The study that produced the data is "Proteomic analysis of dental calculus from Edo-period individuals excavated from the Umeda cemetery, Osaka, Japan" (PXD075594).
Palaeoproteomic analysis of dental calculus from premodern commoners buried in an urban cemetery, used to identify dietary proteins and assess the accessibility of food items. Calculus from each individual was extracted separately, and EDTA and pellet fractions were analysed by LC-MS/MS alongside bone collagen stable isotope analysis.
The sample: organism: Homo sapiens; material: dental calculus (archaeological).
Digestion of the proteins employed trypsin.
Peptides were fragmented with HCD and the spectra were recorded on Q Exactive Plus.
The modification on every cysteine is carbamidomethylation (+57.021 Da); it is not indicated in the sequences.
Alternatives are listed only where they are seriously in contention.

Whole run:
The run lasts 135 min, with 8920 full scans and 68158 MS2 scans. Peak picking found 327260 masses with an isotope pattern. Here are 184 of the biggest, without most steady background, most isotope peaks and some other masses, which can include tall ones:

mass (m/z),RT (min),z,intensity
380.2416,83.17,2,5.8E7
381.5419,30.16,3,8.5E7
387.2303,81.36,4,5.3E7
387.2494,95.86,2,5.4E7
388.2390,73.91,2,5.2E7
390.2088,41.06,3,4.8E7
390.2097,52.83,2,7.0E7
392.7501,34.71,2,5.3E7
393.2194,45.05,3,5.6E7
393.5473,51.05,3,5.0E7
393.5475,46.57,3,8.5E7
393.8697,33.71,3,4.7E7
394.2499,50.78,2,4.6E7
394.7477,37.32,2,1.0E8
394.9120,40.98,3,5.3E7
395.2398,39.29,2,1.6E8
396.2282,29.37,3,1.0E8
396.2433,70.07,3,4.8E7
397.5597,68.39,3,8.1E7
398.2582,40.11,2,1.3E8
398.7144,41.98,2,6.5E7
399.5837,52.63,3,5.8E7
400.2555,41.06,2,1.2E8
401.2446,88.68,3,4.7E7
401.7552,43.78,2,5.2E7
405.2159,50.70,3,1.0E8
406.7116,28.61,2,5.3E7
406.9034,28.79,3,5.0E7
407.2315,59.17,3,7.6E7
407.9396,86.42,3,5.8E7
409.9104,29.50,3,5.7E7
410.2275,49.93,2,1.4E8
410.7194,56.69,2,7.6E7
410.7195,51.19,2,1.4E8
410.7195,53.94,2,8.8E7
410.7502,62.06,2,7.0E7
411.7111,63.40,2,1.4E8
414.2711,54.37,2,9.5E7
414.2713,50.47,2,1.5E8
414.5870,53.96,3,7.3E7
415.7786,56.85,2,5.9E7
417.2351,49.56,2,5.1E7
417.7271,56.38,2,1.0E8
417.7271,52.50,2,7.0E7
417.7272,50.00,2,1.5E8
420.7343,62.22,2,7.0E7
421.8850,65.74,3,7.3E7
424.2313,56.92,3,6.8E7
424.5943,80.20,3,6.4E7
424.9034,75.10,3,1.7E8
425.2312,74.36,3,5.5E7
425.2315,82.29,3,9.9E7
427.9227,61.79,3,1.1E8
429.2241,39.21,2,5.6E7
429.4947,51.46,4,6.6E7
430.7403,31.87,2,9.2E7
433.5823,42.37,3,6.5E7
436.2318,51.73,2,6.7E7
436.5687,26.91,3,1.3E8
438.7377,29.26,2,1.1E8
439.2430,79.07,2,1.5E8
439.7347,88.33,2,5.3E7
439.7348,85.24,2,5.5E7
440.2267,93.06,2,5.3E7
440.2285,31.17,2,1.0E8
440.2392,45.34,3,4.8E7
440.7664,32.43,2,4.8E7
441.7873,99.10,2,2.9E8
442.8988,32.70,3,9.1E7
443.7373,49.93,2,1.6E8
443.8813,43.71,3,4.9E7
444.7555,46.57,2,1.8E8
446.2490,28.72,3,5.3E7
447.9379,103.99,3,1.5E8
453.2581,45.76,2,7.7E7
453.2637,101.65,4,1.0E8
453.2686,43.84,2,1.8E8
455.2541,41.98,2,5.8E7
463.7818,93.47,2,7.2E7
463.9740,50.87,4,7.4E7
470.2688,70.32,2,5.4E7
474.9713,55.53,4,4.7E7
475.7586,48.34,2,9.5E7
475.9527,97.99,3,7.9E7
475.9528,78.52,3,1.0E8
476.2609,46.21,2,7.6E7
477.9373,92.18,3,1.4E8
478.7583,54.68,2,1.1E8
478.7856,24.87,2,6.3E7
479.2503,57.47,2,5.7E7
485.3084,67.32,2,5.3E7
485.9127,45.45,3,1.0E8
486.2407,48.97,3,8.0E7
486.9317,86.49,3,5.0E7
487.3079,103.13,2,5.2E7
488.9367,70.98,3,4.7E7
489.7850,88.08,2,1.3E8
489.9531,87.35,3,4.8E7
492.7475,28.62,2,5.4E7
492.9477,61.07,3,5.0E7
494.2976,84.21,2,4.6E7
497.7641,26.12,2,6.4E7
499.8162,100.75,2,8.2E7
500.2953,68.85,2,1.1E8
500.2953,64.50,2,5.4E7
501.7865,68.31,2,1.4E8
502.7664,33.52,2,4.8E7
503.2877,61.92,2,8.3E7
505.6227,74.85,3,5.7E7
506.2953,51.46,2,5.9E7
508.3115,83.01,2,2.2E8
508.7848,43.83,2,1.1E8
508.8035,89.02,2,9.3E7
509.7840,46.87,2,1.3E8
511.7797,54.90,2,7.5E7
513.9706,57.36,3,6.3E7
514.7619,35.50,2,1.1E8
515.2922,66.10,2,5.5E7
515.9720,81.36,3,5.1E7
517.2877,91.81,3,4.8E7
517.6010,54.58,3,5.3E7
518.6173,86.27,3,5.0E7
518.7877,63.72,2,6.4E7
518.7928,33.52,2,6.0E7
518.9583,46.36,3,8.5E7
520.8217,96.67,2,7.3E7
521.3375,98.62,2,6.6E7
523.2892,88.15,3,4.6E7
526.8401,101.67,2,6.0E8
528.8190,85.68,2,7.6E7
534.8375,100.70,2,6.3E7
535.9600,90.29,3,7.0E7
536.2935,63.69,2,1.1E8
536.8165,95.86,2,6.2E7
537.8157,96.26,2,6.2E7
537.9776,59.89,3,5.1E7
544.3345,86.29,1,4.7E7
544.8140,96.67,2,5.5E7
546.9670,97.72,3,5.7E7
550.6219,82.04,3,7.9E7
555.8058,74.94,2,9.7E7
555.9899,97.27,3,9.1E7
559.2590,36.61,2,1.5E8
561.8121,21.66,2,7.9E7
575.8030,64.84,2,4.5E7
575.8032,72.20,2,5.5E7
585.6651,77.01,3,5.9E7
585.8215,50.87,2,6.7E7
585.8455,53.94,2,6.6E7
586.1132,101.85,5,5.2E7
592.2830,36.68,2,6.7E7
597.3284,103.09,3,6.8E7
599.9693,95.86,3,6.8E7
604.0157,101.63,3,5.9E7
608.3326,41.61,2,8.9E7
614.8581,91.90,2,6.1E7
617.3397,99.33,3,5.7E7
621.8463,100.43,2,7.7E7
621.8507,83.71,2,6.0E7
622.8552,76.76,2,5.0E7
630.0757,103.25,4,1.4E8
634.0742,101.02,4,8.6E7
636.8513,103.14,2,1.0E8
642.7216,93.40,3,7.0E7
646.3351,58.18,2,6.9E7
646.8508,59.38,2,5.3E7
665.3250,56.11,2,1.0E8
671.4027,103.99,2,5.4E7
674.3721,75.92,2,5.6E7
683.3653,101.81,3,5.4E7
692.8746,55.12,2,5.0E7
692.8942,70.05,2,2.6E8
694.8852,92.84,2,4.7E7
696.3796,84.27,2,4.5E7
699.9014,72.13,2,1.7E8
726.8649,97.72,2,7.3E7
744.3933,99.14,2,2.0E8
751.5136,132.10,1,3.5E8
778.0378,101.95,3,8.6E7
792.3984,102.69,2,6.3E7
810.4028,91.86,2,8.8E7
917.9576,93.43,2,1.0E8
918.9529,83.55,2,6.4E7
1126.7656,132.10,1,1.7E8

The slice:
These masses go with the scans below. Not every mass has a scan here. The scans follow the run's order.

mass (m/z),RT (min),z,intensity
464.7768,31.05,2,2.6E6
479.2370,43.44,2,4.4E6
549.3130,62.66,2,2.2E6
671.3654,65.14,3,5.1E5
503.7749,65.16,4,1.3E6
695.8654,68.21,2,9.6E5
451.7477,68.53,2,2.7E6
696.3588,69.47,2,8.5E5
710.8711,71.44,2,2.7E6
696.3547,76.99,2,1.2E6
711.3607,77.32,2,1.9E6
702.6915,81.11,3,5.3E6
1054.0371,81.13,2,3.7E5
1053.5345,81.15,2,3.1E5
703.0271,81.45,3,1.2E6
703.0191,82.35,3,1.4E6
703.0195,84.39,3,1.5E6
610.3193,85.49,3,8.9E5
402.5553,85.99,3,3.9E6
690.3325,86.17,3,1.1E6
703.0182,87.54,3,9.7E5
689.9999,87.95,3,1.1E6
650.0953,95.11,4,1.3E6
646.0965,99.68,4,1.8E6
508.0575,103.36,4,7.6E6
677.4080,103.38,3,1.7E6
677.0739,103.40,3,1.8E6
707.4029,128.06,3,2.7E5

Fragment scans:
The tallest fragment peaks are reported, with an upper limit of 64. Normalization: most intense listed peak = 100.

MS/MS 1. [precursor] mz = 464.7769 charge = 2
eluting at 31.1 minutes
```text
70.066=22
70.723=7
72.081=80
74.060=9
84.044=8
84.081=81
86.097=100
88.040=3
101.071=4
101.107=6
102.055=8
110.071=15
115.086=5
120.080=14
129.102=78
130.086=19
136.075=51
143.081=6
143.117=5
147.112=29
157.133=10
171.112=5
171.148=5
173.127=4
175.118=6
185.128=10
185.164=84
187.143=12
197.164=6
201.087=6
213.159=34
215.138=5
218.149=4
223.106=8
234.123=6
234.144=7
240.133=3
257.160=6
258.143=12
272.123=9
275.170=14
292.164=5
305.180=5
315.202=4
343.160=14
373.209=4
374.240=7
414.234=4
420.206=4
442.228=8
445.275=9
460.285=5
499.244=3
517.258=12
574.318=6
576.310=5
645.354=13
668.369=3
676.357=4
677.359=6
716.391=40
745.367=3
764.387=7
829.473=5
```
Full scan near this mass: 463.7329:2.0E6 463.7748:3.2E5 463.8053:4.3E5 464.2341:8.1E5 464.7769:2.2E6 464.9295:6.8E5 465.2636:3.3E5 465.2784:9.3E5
Peak assignments:
  147.112 y1 +K
  275.170 y2 +Q
  374.240 y3 +V
  445.275 y4 +A
  574.318 y5 +E
  645.354 y6 +A
  716.391 y7 +A
  829.473 y8 +L
  213.159 b2 +VL
  129.102 y1-H2O
  130.086 y1-NH3
  257.160 y2-H2O
  258.143 y2-NH3
  185.164 a2
  115.086 AA-CO internal
  143.081 AA internal
  143.117 AV-CO internal
  157.133 LA-CO internal
  171.112 AV internal
  185.128 LA internal
  201.087 AE internal
  272.123 AAE internal
  343.160 AAEA internal
  72.081 imm V
  84.044 imm E-H2O
  84.081 imm K-NH3
  86.097 imm L/I
  101.071 imm Q
  101.107 imm K
  102.055 imm E
Match: VLAAEAVQK, probability 0.99

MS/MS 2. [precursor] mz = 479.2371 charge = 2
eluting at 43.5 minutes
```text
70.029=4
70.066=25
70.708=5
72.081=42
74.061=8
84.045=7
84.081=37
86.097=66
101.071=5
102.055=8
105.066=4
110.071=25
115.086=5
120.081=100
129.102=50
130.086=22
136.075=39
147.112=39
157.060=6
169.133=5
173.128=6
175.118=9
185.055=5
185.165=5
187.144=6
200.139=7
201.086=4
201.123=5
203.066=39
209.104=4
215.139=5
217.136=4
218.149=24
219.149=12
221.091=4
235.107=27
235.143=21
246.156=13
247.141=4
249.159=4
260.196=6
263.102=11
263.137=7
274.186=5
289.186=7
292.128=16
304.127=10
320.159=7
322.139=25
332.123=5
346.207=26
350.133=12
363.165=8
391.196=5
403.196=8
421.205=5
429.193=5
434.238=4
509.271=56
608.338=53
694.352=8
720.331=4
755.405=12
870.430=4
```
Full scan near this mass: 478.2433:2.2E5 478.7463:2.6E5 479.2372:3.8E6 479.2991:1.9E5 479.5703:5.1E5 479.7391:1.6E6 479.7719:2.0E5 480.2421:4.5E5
Peak assignments:
  147.112 y1 +K
  218.149 y2 +A
  289.186 y3 +A
  346.207 y4 +G
  509.271 y5 +Y
  608.338 y6 +V
  755.405 y7 +F
  870.430 y8 +N[+0.9840]
  203.066 b2 +SN[+0.9840]
  350.133 b3 +F
  129.102 y1-H2O
  130.086 y1-NH3
  200.139 y2-H2O
  201.123 y2-NH3
  185.055 b2-H2O
  332.123 b3-H2O
  322.139 a3
  221.091 YG internal
  235.107 N[+0.9840]F-CO internal
  235.143 VY-CO internal
  263.102 N[+0.9840]F internal
  263.137 VY internal
  292.128 YGA internal
  320.159 VYG internal
  363.165 YGAA internal
  391.196 VYGA internal
  72.081 imm V
  84.081 imm K-NH3
  120.081 imm F
  136.075 imm Y
Match: SN[+0.9840]FVYGAAK, probability 0.99

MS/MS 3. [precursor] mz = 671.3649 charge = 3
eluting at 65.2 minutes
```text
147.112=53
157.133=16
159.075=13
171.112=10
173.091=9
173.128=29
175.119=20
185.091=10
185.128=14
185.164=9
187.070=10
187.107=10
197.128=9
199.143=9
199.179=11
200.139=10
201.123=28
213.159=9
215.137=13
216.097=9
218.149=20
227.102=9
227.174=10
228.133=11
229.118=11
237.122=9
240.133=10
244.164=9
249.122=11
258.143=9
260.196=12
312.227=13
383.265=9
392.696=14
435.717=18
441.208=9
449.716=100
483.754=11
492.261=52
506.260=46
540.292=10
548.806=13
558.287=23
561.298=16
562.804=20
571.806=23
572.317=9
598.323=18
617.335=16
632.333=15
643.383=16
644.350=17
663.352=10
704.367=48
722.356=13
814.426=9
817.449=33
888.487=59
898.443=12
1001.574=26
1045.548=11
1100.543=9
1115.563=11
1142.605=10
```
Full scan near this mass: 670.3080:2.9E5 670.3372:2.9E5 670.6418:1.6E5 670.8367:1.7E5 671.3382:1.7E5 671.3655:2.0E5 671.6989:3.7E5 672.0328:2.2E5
Peak assignments:
  175.119 y1 +R
  617.335 y6
  704.367 y7 +S
  817.449 y8 +L
  888.487 y9 +A
  1001.574 y10 +I
  392.696 b7 2+
  449.716 b8 2+ +N
  506.260 b9 2+ +I
  562.804 b10 2+ +I
  598.323 b11 2+ +A
  258.143 b4-H2O 2+
  441.208 b8-NH3 2+
  228.133 VAG internal
Match: FRTQGHGNIIALSSVAGQR, probability 0.90

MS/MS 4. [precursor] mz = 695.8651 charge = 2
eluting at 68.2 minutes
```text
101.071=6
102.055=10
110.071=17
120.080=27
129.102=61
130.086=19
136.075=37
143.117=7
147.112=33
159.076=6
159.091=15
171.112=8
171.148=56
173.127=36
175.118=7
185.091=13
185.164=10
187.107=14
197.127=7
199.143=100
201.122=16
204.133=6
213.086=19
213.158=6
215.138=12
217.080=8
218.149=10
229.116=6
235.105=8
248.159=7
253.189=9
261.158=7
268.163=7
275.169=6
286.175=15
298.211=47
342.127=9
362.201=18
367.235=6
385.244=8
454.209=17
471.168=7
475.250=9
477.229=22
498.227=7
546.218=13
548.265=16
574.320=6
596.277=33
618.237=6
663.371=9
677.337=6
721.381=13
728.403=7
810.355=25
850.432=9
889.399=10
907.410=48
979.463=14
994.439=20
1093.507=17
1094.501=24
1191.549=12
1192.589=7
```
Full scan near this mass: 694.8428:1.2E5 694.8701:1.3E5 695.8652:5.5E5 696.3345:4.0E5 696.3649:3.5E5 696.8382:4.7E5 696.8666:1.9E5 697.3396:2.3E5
Peak assignments:
  147.112 y1 +K
  248.159 y2 +T
  362.201 y3 +N
  477.229 y4 +D
  548.265 y5 +A
  810.355 y7 +DF
  907.410 y8 +P
  454.209 y8 2+
  994.439 y9 +S
  1093.507 y10 +V
  199.143 b2 +VV
  298.211 b3 +V
  129.102 y1-H2O
  130.086 y1-NH3
  889.399 y8-H2O
  171.148 a2
  185.091 SP internal
  187.107 VS internal
  213.086 PD internal
  268.163 VVS-H2O internal
  286.175 VVS internal
  385.244 VVVS internal
  546.218 PDFAD internal
  120.080 imm F
Match: VVVVSPDFADNTK, probability 0.99

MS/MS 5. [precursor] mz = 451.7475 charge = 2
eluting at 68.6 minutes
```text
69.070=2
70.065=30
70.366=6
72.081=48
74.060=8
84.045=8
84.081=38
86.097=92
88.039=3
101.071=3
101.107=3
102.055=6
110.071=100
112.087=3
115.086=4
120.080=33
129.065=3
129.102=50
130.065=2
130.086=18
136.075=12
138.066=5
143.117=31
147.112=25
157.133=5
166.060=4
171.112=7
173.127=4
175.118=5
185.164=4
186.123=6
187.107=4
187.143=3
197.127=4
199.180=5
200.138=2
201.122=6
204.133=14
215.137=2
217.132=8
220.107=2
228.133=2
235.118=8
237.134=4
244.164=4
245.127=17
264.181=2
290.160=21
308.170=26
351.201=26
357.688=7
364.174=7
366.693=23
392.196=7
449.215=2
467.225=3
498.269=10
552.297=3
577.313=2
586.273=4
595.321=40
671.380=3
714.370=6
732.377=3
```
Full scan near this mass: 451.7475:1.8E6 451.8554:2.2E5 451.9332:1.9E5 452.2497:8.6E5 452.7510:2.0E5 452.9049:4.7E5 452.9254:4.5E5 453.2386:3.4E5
Peak assignments:
  147.112 y1 +K
  204.133 y2 +G
  351.201 y3 +F
  498.269 y4 +F
  595.321 y5 +P
  732.377 y6 +H
  366.693 y6 2+
  171.112 b2 +AV
  308.170 b3 +H
  129.102 y1-H2O
  130.086 y1-NH3
  186.123 y2-H2O
  187.107 y2-NH3
  290.160 b3-H2O
  143.117 a2
  217.132 PF-CO internal
  235.118 HP internal
  237.134 VH internal
  245.127 PF internal
  392.196 PFF internal
  449.215 PFFG internal
  70.065 imm P
  72.081 imm V
  84.081 imm K-NH3
  101.107 imm K
  110.071 imm H
  120.080 imm F
Match: AVHPFFGK, probability 0.99

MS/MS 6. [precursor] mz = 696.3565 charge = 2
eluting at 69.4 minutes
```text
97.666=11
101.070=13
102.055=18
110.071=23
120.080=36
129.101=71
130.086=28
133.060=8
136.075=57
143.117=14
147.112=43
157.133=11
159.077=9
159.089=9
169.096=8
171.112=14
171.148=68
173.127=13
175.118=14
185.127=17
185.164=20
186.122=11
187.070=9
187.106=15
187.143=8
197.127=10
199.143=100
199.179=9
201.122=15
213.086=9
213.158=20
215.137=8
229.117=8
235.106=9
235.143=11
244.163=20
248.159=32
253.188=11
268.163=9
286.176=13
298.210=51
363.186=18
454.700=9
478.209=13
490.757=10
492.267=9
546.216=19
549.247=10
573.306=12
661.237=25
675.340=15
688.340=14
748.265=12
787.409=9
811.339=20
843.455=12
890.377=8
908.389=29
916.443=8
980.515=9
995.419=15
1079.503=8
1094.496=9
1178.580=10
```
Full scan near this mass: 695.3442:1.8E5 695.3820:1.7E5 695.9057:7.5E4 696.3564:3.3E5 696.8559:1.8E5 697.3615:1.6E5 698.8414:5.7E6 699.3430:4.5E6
Relative to scan 4, the neutral mass is about 0.98 Da heavier. The peaks in common include scan 4's b2, b3, y1 and y2. Shifted by that mass: that scan's y3 to 363.186, y4 to 478.209, y5 to 549.247, y7 to 811.339, y8 to 908.389.
Peak assignments:
  147.112 y1 +K
  248.159 y2 +T
  363.186 y3 +N[+0.9840]
  478.209 y4 +D
  549.247 y5 +A
  811.339 y7 +DF
  908.389 y8 +P
  454.700 y8 2+
  995.419 y9 +S
  1094.496 y10 +V
  199.143 b2 +VV
  298.210 b3 +V
  843.455 b8
  129.101 y1-H2O
  130.086 y1-NH3
  890.377 y8-H2O
  171.148 a2
  169.096 VS-H2O internal
  187.070 AD internal
  187.106 VS internal
  213.086 PD internal
  268.163 VVS-H2O internal
  286.176 VVS internal
  546.216 PDFAD internal
  661.237 PDFADN[+0.9840] internal
  120.080 imm F
Match: VVVVSPDFADN[+0.9840]TK, probability 0.99

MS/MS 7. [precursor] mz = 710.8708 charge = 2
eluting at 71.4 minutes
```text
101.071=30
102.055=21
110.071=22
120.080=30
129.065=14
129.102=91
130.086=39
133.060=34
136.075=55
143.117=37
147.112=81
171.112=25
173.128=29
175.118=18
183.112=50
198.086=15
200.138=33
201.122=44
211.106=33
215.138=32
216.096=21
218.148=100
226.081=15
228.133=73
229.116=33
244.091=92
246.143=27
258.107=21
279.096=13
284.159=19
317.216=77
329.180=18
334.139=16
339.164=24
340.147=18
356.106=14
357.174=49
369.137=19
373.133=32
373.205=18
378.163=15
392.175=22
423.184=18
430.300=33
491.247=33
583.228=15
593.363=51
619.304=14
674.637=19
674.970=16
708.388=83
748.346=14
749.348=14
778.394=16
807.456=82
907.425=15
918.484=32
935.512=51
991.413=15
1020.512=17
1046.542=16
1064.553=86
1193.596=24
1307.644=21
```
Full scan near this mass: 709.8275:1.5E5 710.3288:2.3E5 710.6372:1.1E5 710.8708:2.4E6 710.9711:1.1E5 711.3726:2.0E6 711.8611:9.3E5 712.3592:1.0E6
Peak assignments:
  147.112 y1 +K
  218.148 y2 +A
  317.216 y3 +V
  430.300 y4 +I
  593.363 y5 +Y
  708.388 y6 +D
  807.456 y7 +V
  935.512 y8 +Q
  1064.553 y9 +E
  1307.644 y11 +DQ
  229.116 b2 +LD
  357.174 b3 +Q
  129.102 y1-H2O
  130.086 y1-NH3
  200.138 y2-H2O
  918.484 y8-NH3
  1046.542 y9-H2O
  211.106 b2-H2O
  339.164 b3-H2O
  340.147 b3-NH3
  201.122 a2
  329.180 a3
  143.117 VA-CO internal
  171.112 VA internal
  216.096 DQ-CO internal
  228.133 QV internal
  244.091 DQ internal
  258.107 QE internal
  279.096 DY internal
  373.133 DQE internal
  378.163 VDY internal
  491.247 VDYI internal
  101.071 imm Q
  102.055 imm E
  136.075 imm Y
Match: LDQEQVDYIVAK, probability 0.99

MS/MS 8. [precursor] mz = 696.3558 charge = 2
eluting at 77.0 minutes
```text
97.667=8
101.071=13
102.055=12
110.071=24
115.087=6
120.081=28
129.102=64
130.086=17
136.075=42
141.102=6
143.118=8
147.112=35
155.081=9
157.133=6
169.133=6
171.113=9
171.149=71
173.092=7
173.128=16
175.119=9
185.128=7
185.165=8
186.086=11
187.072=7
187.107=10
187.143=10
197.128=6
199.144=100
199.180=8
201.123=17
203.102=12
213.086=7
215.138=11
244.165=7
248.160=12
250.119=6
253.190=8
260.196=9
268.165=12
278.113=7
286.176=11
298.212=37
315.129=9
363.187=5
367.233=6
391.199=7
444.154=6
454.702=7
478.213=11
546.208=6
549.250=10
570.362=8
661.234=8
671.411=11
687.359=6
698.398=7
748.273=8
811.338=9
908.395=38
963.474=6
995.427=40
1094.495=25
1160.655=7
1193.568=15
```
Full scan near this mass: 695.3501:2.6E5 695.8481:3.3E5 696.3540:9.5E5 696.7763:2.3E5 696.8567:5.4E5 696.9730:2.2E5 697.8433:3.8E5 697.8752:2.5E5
The same precursor as scan 6, but 8 min later. Recurring here: that scan's y3, y4, y5, y7, y8, y8 2+, y9 and y10.
Peak assignments:
  147.112 y1 +K
  248.160 y2 +T
  363.187 y3 +N[+0.9840]
  478.213 y4 +D
  549.250 y5 +A
  811.338 y7 +DF
  908.395 y8 +P
  454.702 y8 2+
  995.427 y9 +S
  1094.495 y10 +V
  1193.568 y11 +V
  199.144 b2 +VV
  298.212 b3 +V
  129.102 y1-H2O
  130.086 y1-NH3
  171.149 a2
  187.072 AD internal
  187.107 VS internal
  213.086 PD internal
  268.165 VVS-H2O internal
  286.176 VVS internal
  120.081 imm F
Match: VVVVSPDFADN[+0.9840]TK, probability 0.99

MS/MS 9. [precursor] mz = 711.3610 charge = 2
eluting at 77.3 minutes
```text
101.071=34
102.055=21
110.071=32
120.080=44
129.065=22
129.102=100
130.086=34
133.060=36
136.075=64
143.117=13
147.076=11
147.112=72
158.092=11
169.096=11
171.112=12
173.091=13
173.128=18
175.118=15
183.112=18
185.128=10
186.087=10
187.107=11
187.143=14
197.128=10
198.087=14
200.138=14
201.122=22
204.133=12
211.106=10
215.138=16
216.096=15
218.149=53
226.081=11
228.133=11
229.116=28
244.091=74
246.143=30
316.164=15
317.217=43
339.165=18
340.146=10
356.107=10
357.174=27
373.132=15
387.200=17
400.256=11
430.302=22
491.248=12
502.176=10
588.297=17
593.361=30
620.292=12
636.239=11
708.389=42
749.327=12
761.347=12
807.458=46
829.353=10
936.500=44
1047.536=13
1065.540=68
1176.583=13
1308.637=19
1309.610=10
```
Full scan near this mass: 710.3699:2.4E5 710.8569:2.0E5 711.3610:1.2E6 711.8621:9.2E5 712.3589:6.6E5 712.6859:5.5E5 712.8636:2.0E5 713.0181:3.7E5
Relative to scan 7, this peptide measures about 0.98 Da heavier. The peaks in common include scan 7's b3, y1, y2, y3, y4, y5, y6 and y7. Moved by the same mass: scan 7's y8 to 936.500, y9 to 1065.540, y11 to 1308.637.
Peak assignments:
  147.112 y1 +K
  218.149 y2 +A
  317.217 y3 +V
  430.302 y4 +I
  593.361 y5 +Y
  708.389 y6 +D
  807.458 y7 +V
  936.500 y8 +Q[+0.9840]
  1065.540 y9 +E
  1308.637 y11 +DQ
  229.116 b2 +LD
  357.174 b3 +Q
  829.353 b7
  129.102 y1-H2O
  130.086 y1-NH3
  200.138 y2-H2O
  1047.536 y9-H2O
  1176.583 y10-NH3
  588.297 y10-H2O 2+
  211.106 b2-H2O
  339.165 b3-H2O
  340.146 b3-NH3
  201.122 a2
  143.117 VA-CO internal
  171.112 VA internal
  216.096 DQ-CO internal
  244.091 DQ internal
  373.132 DQE internal
  491.248 VDYI internal
  502.176 DQEQ[+0.9840] internal
  101.071 imm Q
  102.055 imm E
  136.075 imm Y
Match: LDQEQ[+0.9840]VDYIVAK, probability 0.99

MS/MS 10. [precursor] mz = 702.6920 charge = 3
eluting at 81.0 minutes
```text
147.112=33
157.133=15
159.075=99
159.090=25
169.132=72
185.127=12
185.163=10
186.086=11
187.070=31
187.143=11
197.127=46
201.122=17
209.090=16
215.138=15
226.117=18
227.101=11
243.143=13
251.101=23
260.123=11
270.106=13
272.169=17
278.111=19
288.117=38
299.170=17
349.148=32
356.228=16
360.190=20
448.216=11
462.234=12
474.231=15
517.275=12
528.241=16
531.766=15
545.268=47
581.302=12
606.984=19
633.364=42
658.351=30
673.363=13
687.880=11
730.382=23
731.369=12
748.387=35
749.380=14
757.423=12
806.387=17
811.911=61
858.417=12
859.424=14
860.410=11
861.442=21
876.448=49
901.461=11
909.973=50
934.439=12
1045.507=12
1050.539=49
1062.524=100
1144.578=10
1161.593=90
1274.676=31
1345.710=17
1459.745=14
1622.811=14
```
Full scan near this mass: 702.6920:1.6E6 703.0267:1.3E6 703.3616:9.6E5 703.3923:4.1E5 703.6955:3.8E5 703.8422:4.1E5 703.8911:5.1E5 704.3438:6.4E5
Peak assignments:
  147.112 y1 +K
  633.364 y5
  748.387 y6 +D
  876.448 y7 +Q
  1062.524 y8 +W
  531.766 y8 2+
  1161.593 y9 +V
  581.302 y9 2+
  1274.676 y10 +I
  1345.710 y11 +A
  673.363 y11 2+
  1459.745 y12 +N
  730.382 y12 2+
  1622.811 y13 +Y
  811.911 y13 2+
  861.442 y14 2+ +V
  909.973 y15 2+ +P
  606.984 y15 3+
  159.075 b2 +TG
  288.117 b3 +E
  731.369 y6-NH3
  859.424 y7-NH3
  1045.507 y8-NH3
  901.461 y15-NH3 2+
  270.106 b3-H2O
  260.123 a3
  157.133 AI-CO internal
  169.132 PV-CO internal
  185.127 AI internal
  186.086 NA internal
  187.070 GE internal
  197.127 PV internal
  209.090 EP-H2O internal
  227.101 EP internal
  278.111 YN internal
  299.170 NAI internal
  349.148 YNA internal
  360.190 PVY internal
  448.216 VYNA internal
  462.234 YNAI internal
  474.231 PVYN internal
  545.268 PVYNA internal
  658.351 PVYNAI internal
  159.090 imm W
Match: TGEPVYNAIVWQDTRTQK, probability 0.99

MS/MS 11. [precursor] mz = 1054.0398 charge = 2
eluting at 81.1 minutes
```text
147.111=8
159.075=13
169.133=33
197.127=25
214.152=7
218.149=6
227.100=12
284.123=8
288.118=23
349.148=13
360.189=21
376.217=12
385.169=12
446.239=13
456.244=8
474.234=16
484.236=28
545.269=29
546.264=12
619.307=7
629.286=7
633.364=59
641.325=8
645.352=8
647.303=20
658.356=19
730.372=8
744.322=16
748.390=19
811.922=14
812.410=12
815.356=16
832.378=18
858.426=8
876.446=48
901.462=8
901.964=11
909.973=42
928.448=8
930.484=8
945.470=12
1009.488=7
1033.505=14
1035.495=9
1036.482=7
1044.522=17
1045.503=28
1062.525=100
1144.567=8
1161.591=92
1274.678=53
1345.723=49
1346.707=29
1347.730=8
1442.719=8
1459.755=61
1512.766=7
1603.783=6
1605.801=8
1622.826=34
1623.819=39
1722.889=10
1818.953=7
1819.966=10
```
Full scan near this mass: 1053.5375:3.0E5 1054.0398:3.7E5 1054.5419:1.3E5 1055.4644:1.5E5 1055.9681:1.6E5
Peak assignments:
  147.111 y1 +K
  376.217 y3 +TQ
  633.364 y5 +TR
  748.390 y6 +D
  876.446 y7 +Q
  1062.525 y8 +W
  1161.591 y9 +V
  1274.678 y10 +I
  1345.723 y11 +A
  1459.755 y12 +N
  730.372 y12 2+
  1622.826 y13 +Y
  811.922 y13 2+
  1818.953 y15 +PV
  909.973 y15 2+
  159.075 b2 +TG
  288.118 b3 +E
  385.169 b4 +P
  484.236 b5 +V
  647.303 b6 +Y
  832.378 b8 +NA
  945.470 b9 +I
  1044.522 b10 +V
  858.426 y7-H2O
  1045.503 y8-NH3
  1144.567 y9-NH3
  1442.719 y12-NH3
  1605.801 y13-NH3
  901.462 y15-NH3 2+
  629.286 b6-H2O
  744.322 b7-NH3
  815.356 b8-NH3
  928.448 b9-NH3
  456.244 a5
  619.307 a6
  169.133 PV-CO internal
  197.127 PV internal
  227.100 EP internal
  284.123 GEP internal
  349.148 YNA internal
  360.189 PVY internal
  474.234 PVYN internal
  545.269 PVYNA internal
  658.356 PVYNAI internal
  901.964 y15-NH3 2+ 13C
  1623.819 y13 13C
  1819.966 y15 13C
Match: TGEPVYNAIVWQDTRTQK at M+1, probability 0.99

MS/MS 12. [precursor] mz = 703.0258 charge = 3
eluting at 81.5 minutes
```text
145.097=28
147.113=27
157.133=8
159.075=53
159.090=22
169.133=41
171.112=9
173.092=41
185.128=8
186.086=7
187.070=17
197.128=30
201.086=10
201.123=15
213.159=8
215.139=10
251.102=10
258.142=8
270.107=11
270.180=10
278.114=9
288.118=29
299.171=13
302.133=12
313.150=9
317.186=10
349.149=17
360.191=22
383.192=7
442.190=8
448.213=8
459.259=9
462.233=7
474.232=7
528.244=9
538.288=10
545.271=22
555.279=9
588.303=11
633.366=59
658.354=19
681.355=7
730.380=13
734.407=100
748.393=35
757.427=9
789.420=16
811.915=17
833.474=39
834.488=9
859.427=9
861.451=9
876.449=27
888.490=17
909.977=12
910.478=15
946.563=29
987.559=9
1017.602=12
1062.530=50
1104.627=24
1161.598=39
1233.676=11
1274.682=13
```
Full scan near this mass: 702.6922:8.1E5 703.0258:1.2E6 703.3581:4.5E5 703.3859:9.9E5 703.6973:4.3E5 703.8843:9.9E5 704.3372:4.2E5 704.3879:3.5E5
Peak assignments:
  147.113 y1 +K
  633.366 y5
  317.186 y5 2+
  748.393 y6 +D
  876.449 y7 +Q
  1062.530 y8 +W
  1161.598 y9 +V
  1274.682 y10 +I
  730.380 y12 2+ +NA
  811.915 y13 2+ +Y
  861.451 y14 2+ +V
  909.977 y15 2+ +P
  159.075 b2 +TG
  288.118 b3 +E
  258.142 y2-NH3
  859.427 y7-NH3
  270.107 b3-H2O
  299.171 NAI internal
  349.149 YNA internal
  360.191 PVY internal
  383.192 GEPV internal
  462.233 YNAI internal
  474.232 PVYN internal
  545.271 PVYNA internal
  658.354 PVYNAI internal
  159.090 imm W
  910.478 y15 2+ 13C
Match: TGEPVYNAIVWQDTRTQK at M+1, probability 0.99

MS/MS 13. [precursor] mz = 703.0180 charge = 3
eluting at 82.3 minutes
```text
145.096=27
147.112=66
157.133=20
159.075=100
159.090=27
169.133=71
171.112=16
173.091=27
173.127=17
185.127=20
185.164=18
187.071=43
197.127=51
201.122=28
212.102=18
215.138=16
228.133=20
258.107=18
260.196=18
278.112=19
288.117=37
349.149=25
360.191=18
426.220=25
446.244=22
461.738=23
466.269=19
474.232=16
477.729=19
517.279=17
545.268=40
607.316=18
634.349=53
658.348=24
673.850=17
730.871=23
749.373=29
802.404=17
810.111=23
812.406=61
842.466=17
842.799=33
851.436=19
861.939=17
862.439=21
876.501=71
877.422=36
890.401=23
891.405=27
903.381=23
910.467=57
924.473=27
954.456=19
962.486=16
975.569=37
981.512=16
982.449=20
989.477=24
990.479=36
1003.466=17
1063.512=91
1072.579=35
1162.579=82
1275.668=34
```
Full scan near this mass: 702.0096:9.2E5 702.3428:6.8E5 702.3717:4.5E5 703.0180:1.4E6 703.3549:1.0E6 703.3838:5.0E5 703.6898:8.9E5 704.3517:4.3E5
Compared with scan 10, the neutral mass is about 0.98 Da heavier. The peaks in common include that scan's b2, b3 and y1. Shifted by that mass: scan 10's y5 to 634.349, y6 to 749.373, y7 to 877.422, y8 to 1063.512, y9 to 1162.579.
Peak assignments:
  147.112 y1 +K
  634.349 y5
  749.373 y6 +D
  877.422 y7 +Q
  1063.512 y8 +W
  1162.579 y9 +V
  1275.668 y10 +I
  673.850 y11 2+ +A
  730.871 y12 2+ +N
  812.406 y13 2+ +Y
  861.939 y14 2+ +V
  910.467 y15 2+ +P
  607.316 y15 3+
  159.075 b2 +TG
  288.117 b3 +E
  349.149 YNA internal
  360.191 PVY internal
  474.232 PVYN internal
  545.268 PVYNA internal
  658.348 PVYNAI internal
  159.090 imm W
  862.439 y14 2+ 13C
Match: TGEPVYNAIVWQDTRTQ[+0.9840]K, probability 0.95

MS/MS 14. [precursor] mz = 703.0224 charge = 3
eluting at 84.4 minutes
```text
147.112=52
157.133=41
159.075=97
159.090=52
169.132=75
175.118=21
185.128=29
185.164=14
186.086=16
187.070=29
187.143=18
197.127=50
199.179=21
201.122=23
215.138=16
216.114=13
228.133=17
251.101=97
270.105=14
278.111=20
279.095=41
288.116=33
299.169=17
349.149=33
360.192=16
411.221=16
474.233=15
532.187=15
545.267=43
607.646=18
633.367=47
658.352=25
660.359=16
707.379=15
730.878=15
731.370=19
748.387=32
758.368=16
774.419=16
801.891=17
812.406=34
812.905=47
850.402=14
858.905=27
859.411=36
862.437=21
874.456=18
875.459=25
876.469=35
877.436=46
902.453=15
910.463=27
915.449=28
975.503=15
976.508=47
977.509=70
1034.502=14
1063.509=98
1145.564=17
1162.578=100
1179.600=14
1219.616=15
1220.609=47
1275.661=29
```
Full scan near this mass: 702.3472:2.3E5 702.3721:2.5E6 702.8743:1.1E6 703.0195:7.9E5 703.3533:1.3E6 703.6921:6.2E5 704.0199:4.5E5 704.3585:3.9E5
Same precursor as scan 13, but 2 min later. A modification may sit on another residue here, which would move the fragments between the two sites. The peaks in common include that scan's y1, y7, y8, y9, y10, y12 2+, y13 2+ and y15 2+.
Peak assignments:
  147.112 y1 +K
  633.367 y5
  748.387 y6 +D
  877.436 y7 +Q[+0.9840]
  1063.509 y8 +W
  1162.578 y9 +V
  1275.661 y10 +I
  730.878 y12 2+ +NA
  812.406 y13 2+ +Y
  910.463 y15 2+ +PV
  159.075 b2 +TG
  288.116 b3 +E
  731.370 y6-NH3
  859.411 y7-H2O
  1145.564 y9-NH3
  270.105 b3-H2O
  299.169 NAI internal
  349.149 YNA internal
  360.192 PVY internal
  474.233 PVYN internal
  545.267 PVYNA internal
  658.352 PVYNAI internal
  159.090 imm W
  812.905 y13 2+ 13C
Match: TGEPVYNAIVWQ[+0.9840]DTRTQK, probability 0.99

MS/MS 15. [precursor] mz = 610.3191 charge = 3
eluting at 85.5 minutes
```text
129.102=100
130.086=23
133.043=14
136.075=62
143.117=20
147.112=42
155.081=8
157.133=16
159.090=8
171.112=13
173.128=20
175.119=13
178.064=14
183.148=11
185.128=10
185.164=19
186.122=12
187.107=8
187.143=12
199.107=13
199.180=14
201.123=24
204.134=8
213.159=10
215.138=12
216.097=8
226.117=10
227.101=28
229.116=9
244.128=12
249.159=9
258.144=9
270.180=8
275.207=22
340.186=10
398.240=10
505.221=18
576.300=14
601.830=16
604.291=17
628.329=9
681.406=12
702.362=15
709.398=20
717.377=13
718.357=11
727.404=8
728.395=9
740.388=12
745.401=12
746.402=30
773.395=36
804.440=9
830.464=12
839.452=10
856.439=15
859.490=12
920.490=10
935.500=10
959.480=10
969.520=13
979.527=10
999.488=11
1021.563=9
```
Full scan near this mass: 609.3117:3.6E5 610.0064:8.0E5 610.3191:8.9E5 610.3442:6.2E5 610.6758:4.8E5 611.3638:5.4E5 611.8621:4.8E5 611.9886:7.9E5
Peak assignments:
  147.112 y1 +K
  505.221 y4 +NN[+0.9840]E
  604.291 y5 +V
  717.377 y6 +I
  830.464 y7 +I
  702.362 b6
  773.395 b7 +A
  999.488 b9 +PE
  129.102 y1-H2O
  130.086 y1-NH3
  258.144 y2-H2O
  709.398 b7-CH4SO
  745.401 a7
Match: RM[+15.9949]IDLGAPEIIVNN[+0.9840]EK, probability 0.45; or RM[+15.9949]IDLGAPEIIVN[+0.9840]NEK, probability 0.45
These differ only in where the modification sits.

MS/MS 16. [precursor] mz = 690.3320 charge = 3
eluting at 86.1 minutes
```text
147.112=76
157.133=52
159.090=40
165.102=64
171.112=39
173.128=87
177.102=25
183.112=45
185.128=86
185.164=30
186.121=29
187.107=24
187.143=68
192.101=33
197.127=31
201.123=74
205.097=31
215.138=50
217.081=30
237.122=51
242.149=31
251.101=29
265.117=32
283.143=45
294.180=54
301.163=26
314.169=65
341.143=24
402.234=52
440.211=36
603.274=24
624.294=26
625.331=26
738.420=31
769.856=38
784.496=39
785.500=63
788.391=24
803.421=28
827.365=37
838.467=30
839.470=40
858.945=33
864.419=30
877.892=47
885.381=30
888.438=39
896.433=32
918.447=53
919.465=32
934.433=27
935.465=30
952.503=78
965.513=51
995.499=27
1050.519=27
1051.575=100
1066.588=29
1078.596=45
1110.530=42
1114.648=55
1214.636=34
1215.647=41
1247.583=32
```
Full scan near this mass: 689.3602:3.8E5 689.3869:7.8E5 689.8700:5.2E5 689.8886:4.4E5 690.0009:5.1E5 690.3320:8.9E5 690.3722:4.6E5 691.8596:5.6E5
Peak assignments:
  147.112 y1 +K
  294.180 y2 +F
  183.112 y3 2+ +A
  896.433 y8
  995.499 y9 +V
  1110.530 y10 +D
  1247.583 y11 +H
  624.294 y11 2+
  769.856 y14 2+ +GAY
  827.365 y15 2+ +D
  877.892 y16 2+ +T
  934.433 y17 2+ +L
  201.123 b2 +VT
  440.211 y8-NH3 2+
  173.128 a2
  314.169 ELA internal
Match: VTLTDGAYHDVDSSELAFK at M+1, probability 0.99

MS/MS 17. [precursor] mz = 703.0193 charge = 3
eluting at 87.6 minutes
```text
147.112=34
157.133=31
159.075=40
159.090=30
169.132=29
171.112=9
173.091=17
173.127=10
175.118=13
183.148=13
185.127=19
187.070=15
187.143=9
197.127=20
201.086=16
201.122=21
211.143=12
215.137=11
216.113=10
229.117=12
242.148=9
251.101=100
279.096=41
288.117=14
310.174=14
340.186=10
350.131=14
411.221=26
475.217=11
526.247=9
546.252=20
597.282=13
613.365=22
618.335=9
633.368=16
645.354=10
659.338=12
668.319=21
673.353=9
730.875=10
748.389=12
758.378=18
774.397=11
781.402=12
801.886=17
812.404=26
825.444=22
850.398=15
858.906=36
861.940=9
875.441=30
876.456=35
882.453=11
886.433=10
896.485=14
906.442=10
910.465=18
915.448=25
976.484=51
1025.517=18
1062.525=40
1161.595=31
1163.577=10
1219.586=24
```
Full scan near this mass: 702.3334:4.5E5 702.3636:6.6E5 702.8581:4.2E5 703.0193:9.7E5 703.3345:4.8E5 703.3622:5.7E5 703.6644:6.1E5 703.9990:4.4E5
The same precursor as scan 13, but 5 min later. A modification may sit on another residue here, which would move the fragments between the two sites. Shared peaks include scan 13's b2, b3, y1, y12 2+, y13 2+, y14 2+ and y15 2+.
Peak assignments:
  147.112 y1 +K
  633.368 y5
  748.389 y6 +D
  876.456 y7 +Q
  1062.525 y8 +W
  1161.595 y9 +V
  673.353 y11 2+ +AI
  730.875 y12 2+ +N[+0.9840]
  812.404 y13 2+ +Y
  861.940 y14 2+ +V
  910.465 y15 2+ +P
  159.075 b2 +TG
  288.117 b3 +E
  350.131 YN[+0.9840]A internal
  475.217 PVYN[+0.9840] internal
  546.252 PVYN[+0.9840]A internal
  659.338 PVYN[+0.9840]AI internal
  159.090 imm W
Match: TGEPVYN[+0.9840]AIVWQDTRTQK, probability 0.98

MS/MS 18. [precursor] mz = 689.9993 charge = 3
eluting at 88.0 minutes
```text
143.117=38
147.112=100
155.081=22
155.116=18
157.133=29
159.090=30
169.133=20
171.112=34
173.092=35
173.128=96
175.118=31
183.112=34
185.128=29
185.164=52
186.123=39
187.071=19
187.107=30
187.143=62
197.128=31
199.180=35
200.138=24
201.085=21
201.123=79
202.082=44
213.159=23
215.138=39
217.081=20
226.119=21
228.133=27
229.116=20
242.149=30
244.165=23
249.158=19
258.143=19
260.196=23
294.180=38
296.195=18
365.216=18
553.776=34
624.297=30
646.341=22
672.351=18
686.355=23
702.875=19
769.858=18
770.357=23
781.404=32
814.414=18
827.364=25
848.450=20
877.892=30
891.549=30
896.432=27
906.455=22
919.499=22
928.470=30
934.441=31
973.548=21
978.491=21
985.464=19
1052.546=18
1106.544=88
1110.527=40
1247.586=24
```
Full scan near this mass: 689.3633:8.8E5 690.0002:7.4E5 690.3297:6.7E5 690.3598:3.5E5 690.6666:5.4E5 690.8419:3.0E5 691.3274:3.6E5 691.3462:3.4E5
Peak assignments:
  147.112 y1 +K
  294.180 y2 +F
  365.216 y3 +A
  183.112 y3 2+
  781.404 y7
  896.432 y8 +D
  1110.527 y10 +DV
  1247.586 y11 +H
  624.297 y11 2+
  769.858 y14 2+ +GAY
  827.364 y15 2+ +D
  877.892 y16 2+ +T
  934.441 y17 2+ +L
  201.123 b2 +VT
  296.195 b3-H2O
  173.128 a2
  770.357 y14 2+ 13C
Match: VTLTDGAYHDVDSSELAFK, probability 0.99

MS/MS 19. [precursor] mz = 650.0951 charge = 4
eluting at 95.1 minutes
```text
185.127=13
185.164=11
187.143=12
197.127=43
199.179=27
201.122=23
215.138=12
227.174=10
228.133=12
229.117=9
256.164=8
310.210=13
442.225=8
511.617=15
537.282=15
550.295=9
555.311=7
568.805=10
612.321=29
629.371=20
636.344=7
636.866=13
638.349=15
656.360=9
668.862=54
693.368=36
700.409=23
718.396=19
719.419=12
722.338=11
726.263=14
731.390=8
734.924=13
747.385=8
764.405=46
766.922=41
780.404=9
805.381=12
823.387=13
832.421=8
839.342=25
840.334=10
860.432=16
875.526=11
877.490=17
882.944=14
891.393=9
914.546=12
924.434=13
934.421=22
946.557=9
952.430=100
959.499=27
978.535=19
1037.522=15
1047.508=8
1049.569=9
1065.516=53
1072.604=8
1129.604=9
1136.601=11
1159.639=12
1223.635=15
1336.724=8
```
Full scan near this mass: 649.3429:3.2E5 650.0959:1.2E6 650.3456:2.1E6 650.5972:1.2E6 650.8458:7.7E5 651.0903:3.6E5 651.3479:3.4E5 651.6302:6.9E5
Peak assignments:
  537.282 y4
  636.344 y5 +V
  693.368 y6 +G
  764.405 y7 +A
  877.490 y8 +I
  978.535 y9 +T
  1049.569 y10 +A
  1136.601 y11 +S
  568.805 y11 2+
  1223.635 y12 +S
  612.321 y12 2+
  1336.724 y13 +L
  668.862 y13 2+
  718.396 y14 2+ +V
  766.922 y15 2+ +P
  511.617 y15 3+
  227.174 b2 +II
  550.295 b5 +GEH
  722.338 b7 +GD
  823.387 b8 +T
  952.430 b9 +E
  1065.516 b10 +L
  629.371 y6-CH4SO
  700.409 y7-CH4SO
  747.385 y7-NH3
  1072.604 y11-CH4SO
  1159.639 y12-CH4SO
  636.866 y13-CH4SO 2+
  734.924 y15-CH4SO 2+
  805.381 b8-H2O
  934.421 b9-H2O
  1047.508 b10-H2O
  199.179 a2
  924.434 a9
  1037.522 a10
  185.127 IA internal
  187.143 TI-CO internal
  197.127 PV internal
  201.122 LS internal
  215.138 TI internal
  228.133 AGV internal
  310.210 LPV internal
  555.311 PVLSSA internal
Match: IIGEHGDTELPVLSSATIAGVSM[+15.9949]RK, probability 0.99

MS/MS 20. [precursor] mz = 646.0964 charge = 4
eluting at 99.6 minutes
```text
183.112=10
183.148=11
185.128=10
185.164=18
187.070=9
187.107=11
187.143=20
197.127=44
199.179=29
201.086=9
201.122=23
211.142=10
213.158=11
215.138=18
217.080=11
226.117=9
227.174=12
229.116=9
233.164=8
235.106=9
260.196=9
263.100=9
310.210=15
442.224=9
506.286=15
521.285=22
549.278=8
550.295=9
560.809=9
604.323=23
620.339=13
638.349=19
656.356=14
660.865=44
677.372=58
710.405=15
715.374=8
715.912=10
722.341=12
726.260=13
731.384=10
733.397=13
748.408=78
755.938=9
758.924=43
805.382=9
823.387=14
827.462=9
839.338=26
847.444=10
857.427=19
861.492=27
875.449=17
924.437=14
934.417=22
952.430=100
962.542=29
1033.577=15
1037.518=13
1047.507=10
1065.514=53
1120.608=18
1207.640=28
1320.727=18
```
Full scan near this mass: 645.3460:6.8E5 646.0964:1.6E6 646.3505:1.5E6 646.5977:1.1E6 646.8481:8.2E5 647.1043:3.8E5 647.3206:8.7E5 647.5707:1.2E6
Compared with scan 19, the neutral mass is about 15.99 Da lighter. Shared peaks include that scan's b2, b5, b7, b8, b9 and b10. Shifted by that mass: that scan's y4 to 521.285, y6 to 677.372, y7 to 748.408, y8 to 861.492, y9 to 962.542.
Peak assignments:
  521.285 y4
  677.372 y6 +GV
  748.408 y7 +A
  861.492 y8 +I
  962.542 y9 +T
  1033.577 y10 +A
  1120.608 y11 +S
  560.809 y11 2+
  1207.640 y12 +S
  604.323 y12 2+
  1320.727 y13 +L
  660.865 y13 2+
  710.405 y14 2+ +V
  758.924 y15 2+ +P
  506.286 y15 3+
  227.174 b2 +II
  550.295 b5 +GEH
  722.341 b7 +GD
  823.387 b8 +T
  952.430 b9 +E
  1065.514 b10 +L
  731.384 b14 2+
  805.382 b8-H2O
  934.417 b9-H2O
  1047.507 b10-H2O
  199.179 a2
  924.437 a9
  1037.518 a10
  183.112 LS-H2O internal
  183.148 LP-CO internal
  185.128 IA internal
  185.164 VL-CO internal
  187.070 GE internal
  187.107 VS internal
  187.143 TI-CO internal
  197.127 PV internal
  201.122 LS internal
  211.142 LP internal
  213.158 VL internal
  215.138 TI internal
  217.080 DT internal
  310.210 LPV internal
Match: IIGEHGDTELPVLSSATIAGVSMRK, probability 0.99

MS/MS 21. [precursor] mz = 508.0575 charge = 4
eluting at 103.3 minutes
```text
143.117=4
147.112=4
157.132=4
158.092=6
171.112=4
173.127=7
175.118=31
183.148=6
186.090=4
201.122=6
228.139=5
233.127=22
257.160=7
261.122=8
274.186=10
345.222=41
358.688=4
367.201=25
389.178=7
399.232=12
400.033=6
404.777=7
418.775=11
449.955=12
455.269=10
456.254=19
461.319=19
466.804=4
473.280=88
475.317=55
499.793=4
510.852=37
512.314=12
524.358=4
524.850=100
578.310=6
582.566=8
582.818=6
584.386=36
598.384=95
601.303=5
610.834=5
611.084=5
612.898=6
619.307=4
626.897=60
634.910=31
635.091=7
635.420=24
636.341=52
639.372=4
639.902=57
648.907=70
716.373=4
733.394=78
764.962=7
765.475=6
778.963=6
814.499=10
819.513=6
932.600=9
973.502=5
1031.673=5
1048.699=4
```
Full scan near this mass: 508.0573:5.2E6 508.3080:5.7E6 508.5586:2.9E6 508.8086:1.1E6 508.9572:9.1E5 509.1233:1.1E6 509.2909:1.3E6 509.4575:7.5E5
Peak assignments:
  175.118 y1 +R
  274.186 y2 +V
  345.222 y3 +A
  473.280 y4 +Q
  636.341 y5 +Y
  733.394 y6 +P
  367.201 y6 2+
  639.372 y16 3+
  418.775 b7 2+
  475.317 b8 2+ +L
  1048.699 b9 +V
  524.850 b9 2+
  598.384 b10 2+ +F
  648.907 b11 2+ +T
  778.963 b13 2+ +PY
  158.092 y1-NH3
  257.160 y2-NH3
  455.269 y4-H2O
  456.254 y4-NH3
  716.373 y6-NH3
  358.688 y6-NH3 2+
  819.513 b7-NH3
  932.600 b8-NH3
  466.804 b8-NH3 2+
  1031.673 b9-NH3
  639.902 b11-H2O 2+
  143.117 AV-CO internal
  171.112 AV internal
  233.127 PY-CO internal
  261.122 PY internal
  389.178 PYQ internal
Match: LRSRLPLLVFTPYQAVR, probability 0.99

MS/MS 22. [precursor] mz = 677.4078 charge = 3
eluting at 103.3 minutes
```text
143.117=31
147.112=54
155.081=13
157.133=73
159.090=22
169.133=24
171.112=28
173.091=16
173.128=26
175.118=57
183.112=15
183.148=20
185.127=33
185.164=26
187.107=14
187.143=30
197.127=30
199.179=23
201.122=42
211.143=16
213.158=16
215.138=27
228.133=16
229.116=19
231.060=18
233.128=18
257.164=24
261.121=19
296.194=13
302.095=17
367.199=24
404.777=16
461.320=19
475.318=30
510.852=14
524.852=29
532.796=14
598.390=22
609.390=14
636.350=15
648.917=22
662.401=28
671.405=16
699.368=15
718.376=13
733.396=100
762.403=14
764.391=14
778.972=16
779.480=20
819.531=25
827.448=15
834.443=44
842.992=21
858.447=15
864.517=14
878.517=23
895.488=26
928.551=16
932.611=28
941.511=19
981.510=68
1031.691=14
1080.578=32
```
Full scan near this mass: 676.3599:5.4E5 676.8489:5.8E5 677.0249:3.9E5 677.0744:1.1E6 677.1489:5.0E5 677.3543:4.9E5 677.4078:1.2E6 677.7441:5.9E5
Peak assignments:
  175.118 y1 +R
  636.350 y5
  733.396 y6 +P
  367.199 y6 2+
  834.443 y7 +T
  981.510 y8 +F
  1080.578 y9 +V
  257.164 b4 2+
  475.318 b8 2+
  524.852 b9 2+ +V
  598.390 b10 2+ +F
  648.917 b11 2+ +T
  778.972 b13 2+ +PY
  842.992 b14 2+ +Q
  878.517 b15 2+ +A
  609.390 b5-NH3
  819.531 b7-NH3
  932.611 b8-NH3
  671.405 precursor-NH3 3+
  779.480 b13 2+ 13C
Match: LRSRLPLLVFTPYQAVR at M+1, probability 0.99

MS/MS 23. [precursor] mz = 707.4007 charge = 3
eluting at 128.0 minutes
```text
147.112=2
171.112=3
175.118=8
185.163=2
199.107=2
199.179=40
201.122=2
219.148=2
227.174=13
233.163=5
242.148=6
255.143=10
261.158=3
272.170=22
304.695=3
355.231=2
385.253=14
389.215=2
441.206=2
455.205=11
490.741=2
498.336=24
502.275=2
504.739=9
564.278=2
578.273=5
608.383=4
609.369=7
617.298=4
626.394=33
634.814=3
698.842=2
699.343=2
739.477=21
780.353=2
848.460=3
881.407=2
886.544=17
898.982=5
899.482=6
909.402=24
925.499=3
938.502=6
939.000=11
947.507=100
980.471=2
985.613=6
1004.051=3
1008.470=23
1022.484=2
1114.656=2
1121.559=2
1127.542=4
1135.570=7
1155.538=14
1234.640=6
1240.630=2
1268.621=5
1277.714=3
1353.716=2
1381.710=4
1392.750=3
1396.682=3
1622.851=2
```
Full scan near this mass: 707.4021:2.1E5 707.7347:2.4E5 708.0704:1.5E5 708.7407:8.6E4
Peak assignments:
  175.118 y1 +R
  272.170 y2 +P
  385.253 y3 +L
  498.336 y4 +L
  626.394 y5 +Q
  739.477 y6 +L
  886.544 y7 +F
  985.613 y8 +V
  1114.656 y9 +E
  1277.714 y10 +Y
  1392.750 y11 +D
  848.460 y13 2+ +FR
  898.982 y14 2+ +T
  947.507 y15 2+ +P
  1004.051 y16 2+ +L
  227.174 b2 +IL
  1135.570 b9
  1234.640 b10 +V
  1381.710 b11 +F
  1622.851 b13 +LQ
  255.143 y2-NH3
  609.369 y5-NH3
  938.502 y15-H2O 2+
  939.000 y15-NH3 2+
  199.179 a2
  1353.716 a11
  171.112 PT-CO internal
  199.107 PT internal
  233.163 FL-CO internal
  242.148 LQ internal
  261.158 FL internal
  355.231 LQL internal
  389.215 FLQ internal
  502.275 PTFR internal
  617.298 PTFRD internal
  899.482 y14 2+ 13C
Match: ILPTFRDYEVFLQLLPR, probability 0.99

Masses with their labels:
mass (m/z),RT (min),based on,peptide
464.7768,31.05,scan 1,VLAAEAVQK
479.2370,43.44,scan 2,SN[+0.9840]FVYGAAK
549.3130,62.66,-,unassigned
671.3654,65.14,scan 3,FRTQGHGNIIALSSVAGQR
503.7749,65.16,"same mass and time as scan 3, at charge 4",FRTQGHGNIIALSSVAGQR
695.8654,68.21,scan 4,VVVVSPDFADNTK
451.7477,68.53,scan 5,AVHPFFGK
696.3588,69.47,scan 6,VVVVSPDFADN[+0.9840]TK
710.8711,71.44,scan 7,LDQEQVDYIVAK
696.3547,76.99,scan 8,VVVVSPDFADN[+0.9840]TK
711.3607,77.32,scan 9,LDQEQ[+0.9840]VDYIVAK
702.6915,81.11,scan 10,TGEPVYNAIVWQDTRTQK
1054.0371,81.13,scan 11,TGEPVYNAIVWQDTRTQK at M+1
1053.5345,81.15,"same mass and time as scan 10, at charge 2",TGEPVYNAIVWQDTRTQK
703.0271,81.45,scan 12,TGEPVYNAIVWQDTRTQK at M+1
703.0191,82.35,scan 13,TGEPVYNAIVWQDTRTQ[+0.9840]K
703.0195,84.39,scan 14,TGEPVYNAIVWQ[+0.9840]DTRTQK
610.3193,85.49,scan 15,RM[+15.9949]IDLGAPEIIVNN[+0.9840]EK (site uncertain)
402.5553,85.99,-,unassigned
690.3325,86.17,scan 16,VTLTDGAYHDVDSSELAFK at M+1
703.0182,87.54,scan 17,TGEPVYN[+0.9840]AIVWQDTRTQK
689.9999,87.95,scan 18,VTLTDGAYHDVDSSELAFK
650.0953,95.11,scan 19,IIGEHGDTELPVLSSATIAGVSM[+15.9949]RK
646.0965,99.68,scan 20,IIGEHGDTELPVLSSATIAGVSMRK
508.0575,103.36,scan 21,LRSRLPLLVFTPYQAVR
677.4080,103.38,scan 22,LRSRLPLLVFTPYQAVR at M+1
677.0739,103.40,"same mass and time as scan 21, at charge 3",LRSRLPLLVFTPYQAVR
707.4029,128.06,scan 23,ILPTFRDYEVFLQLLPR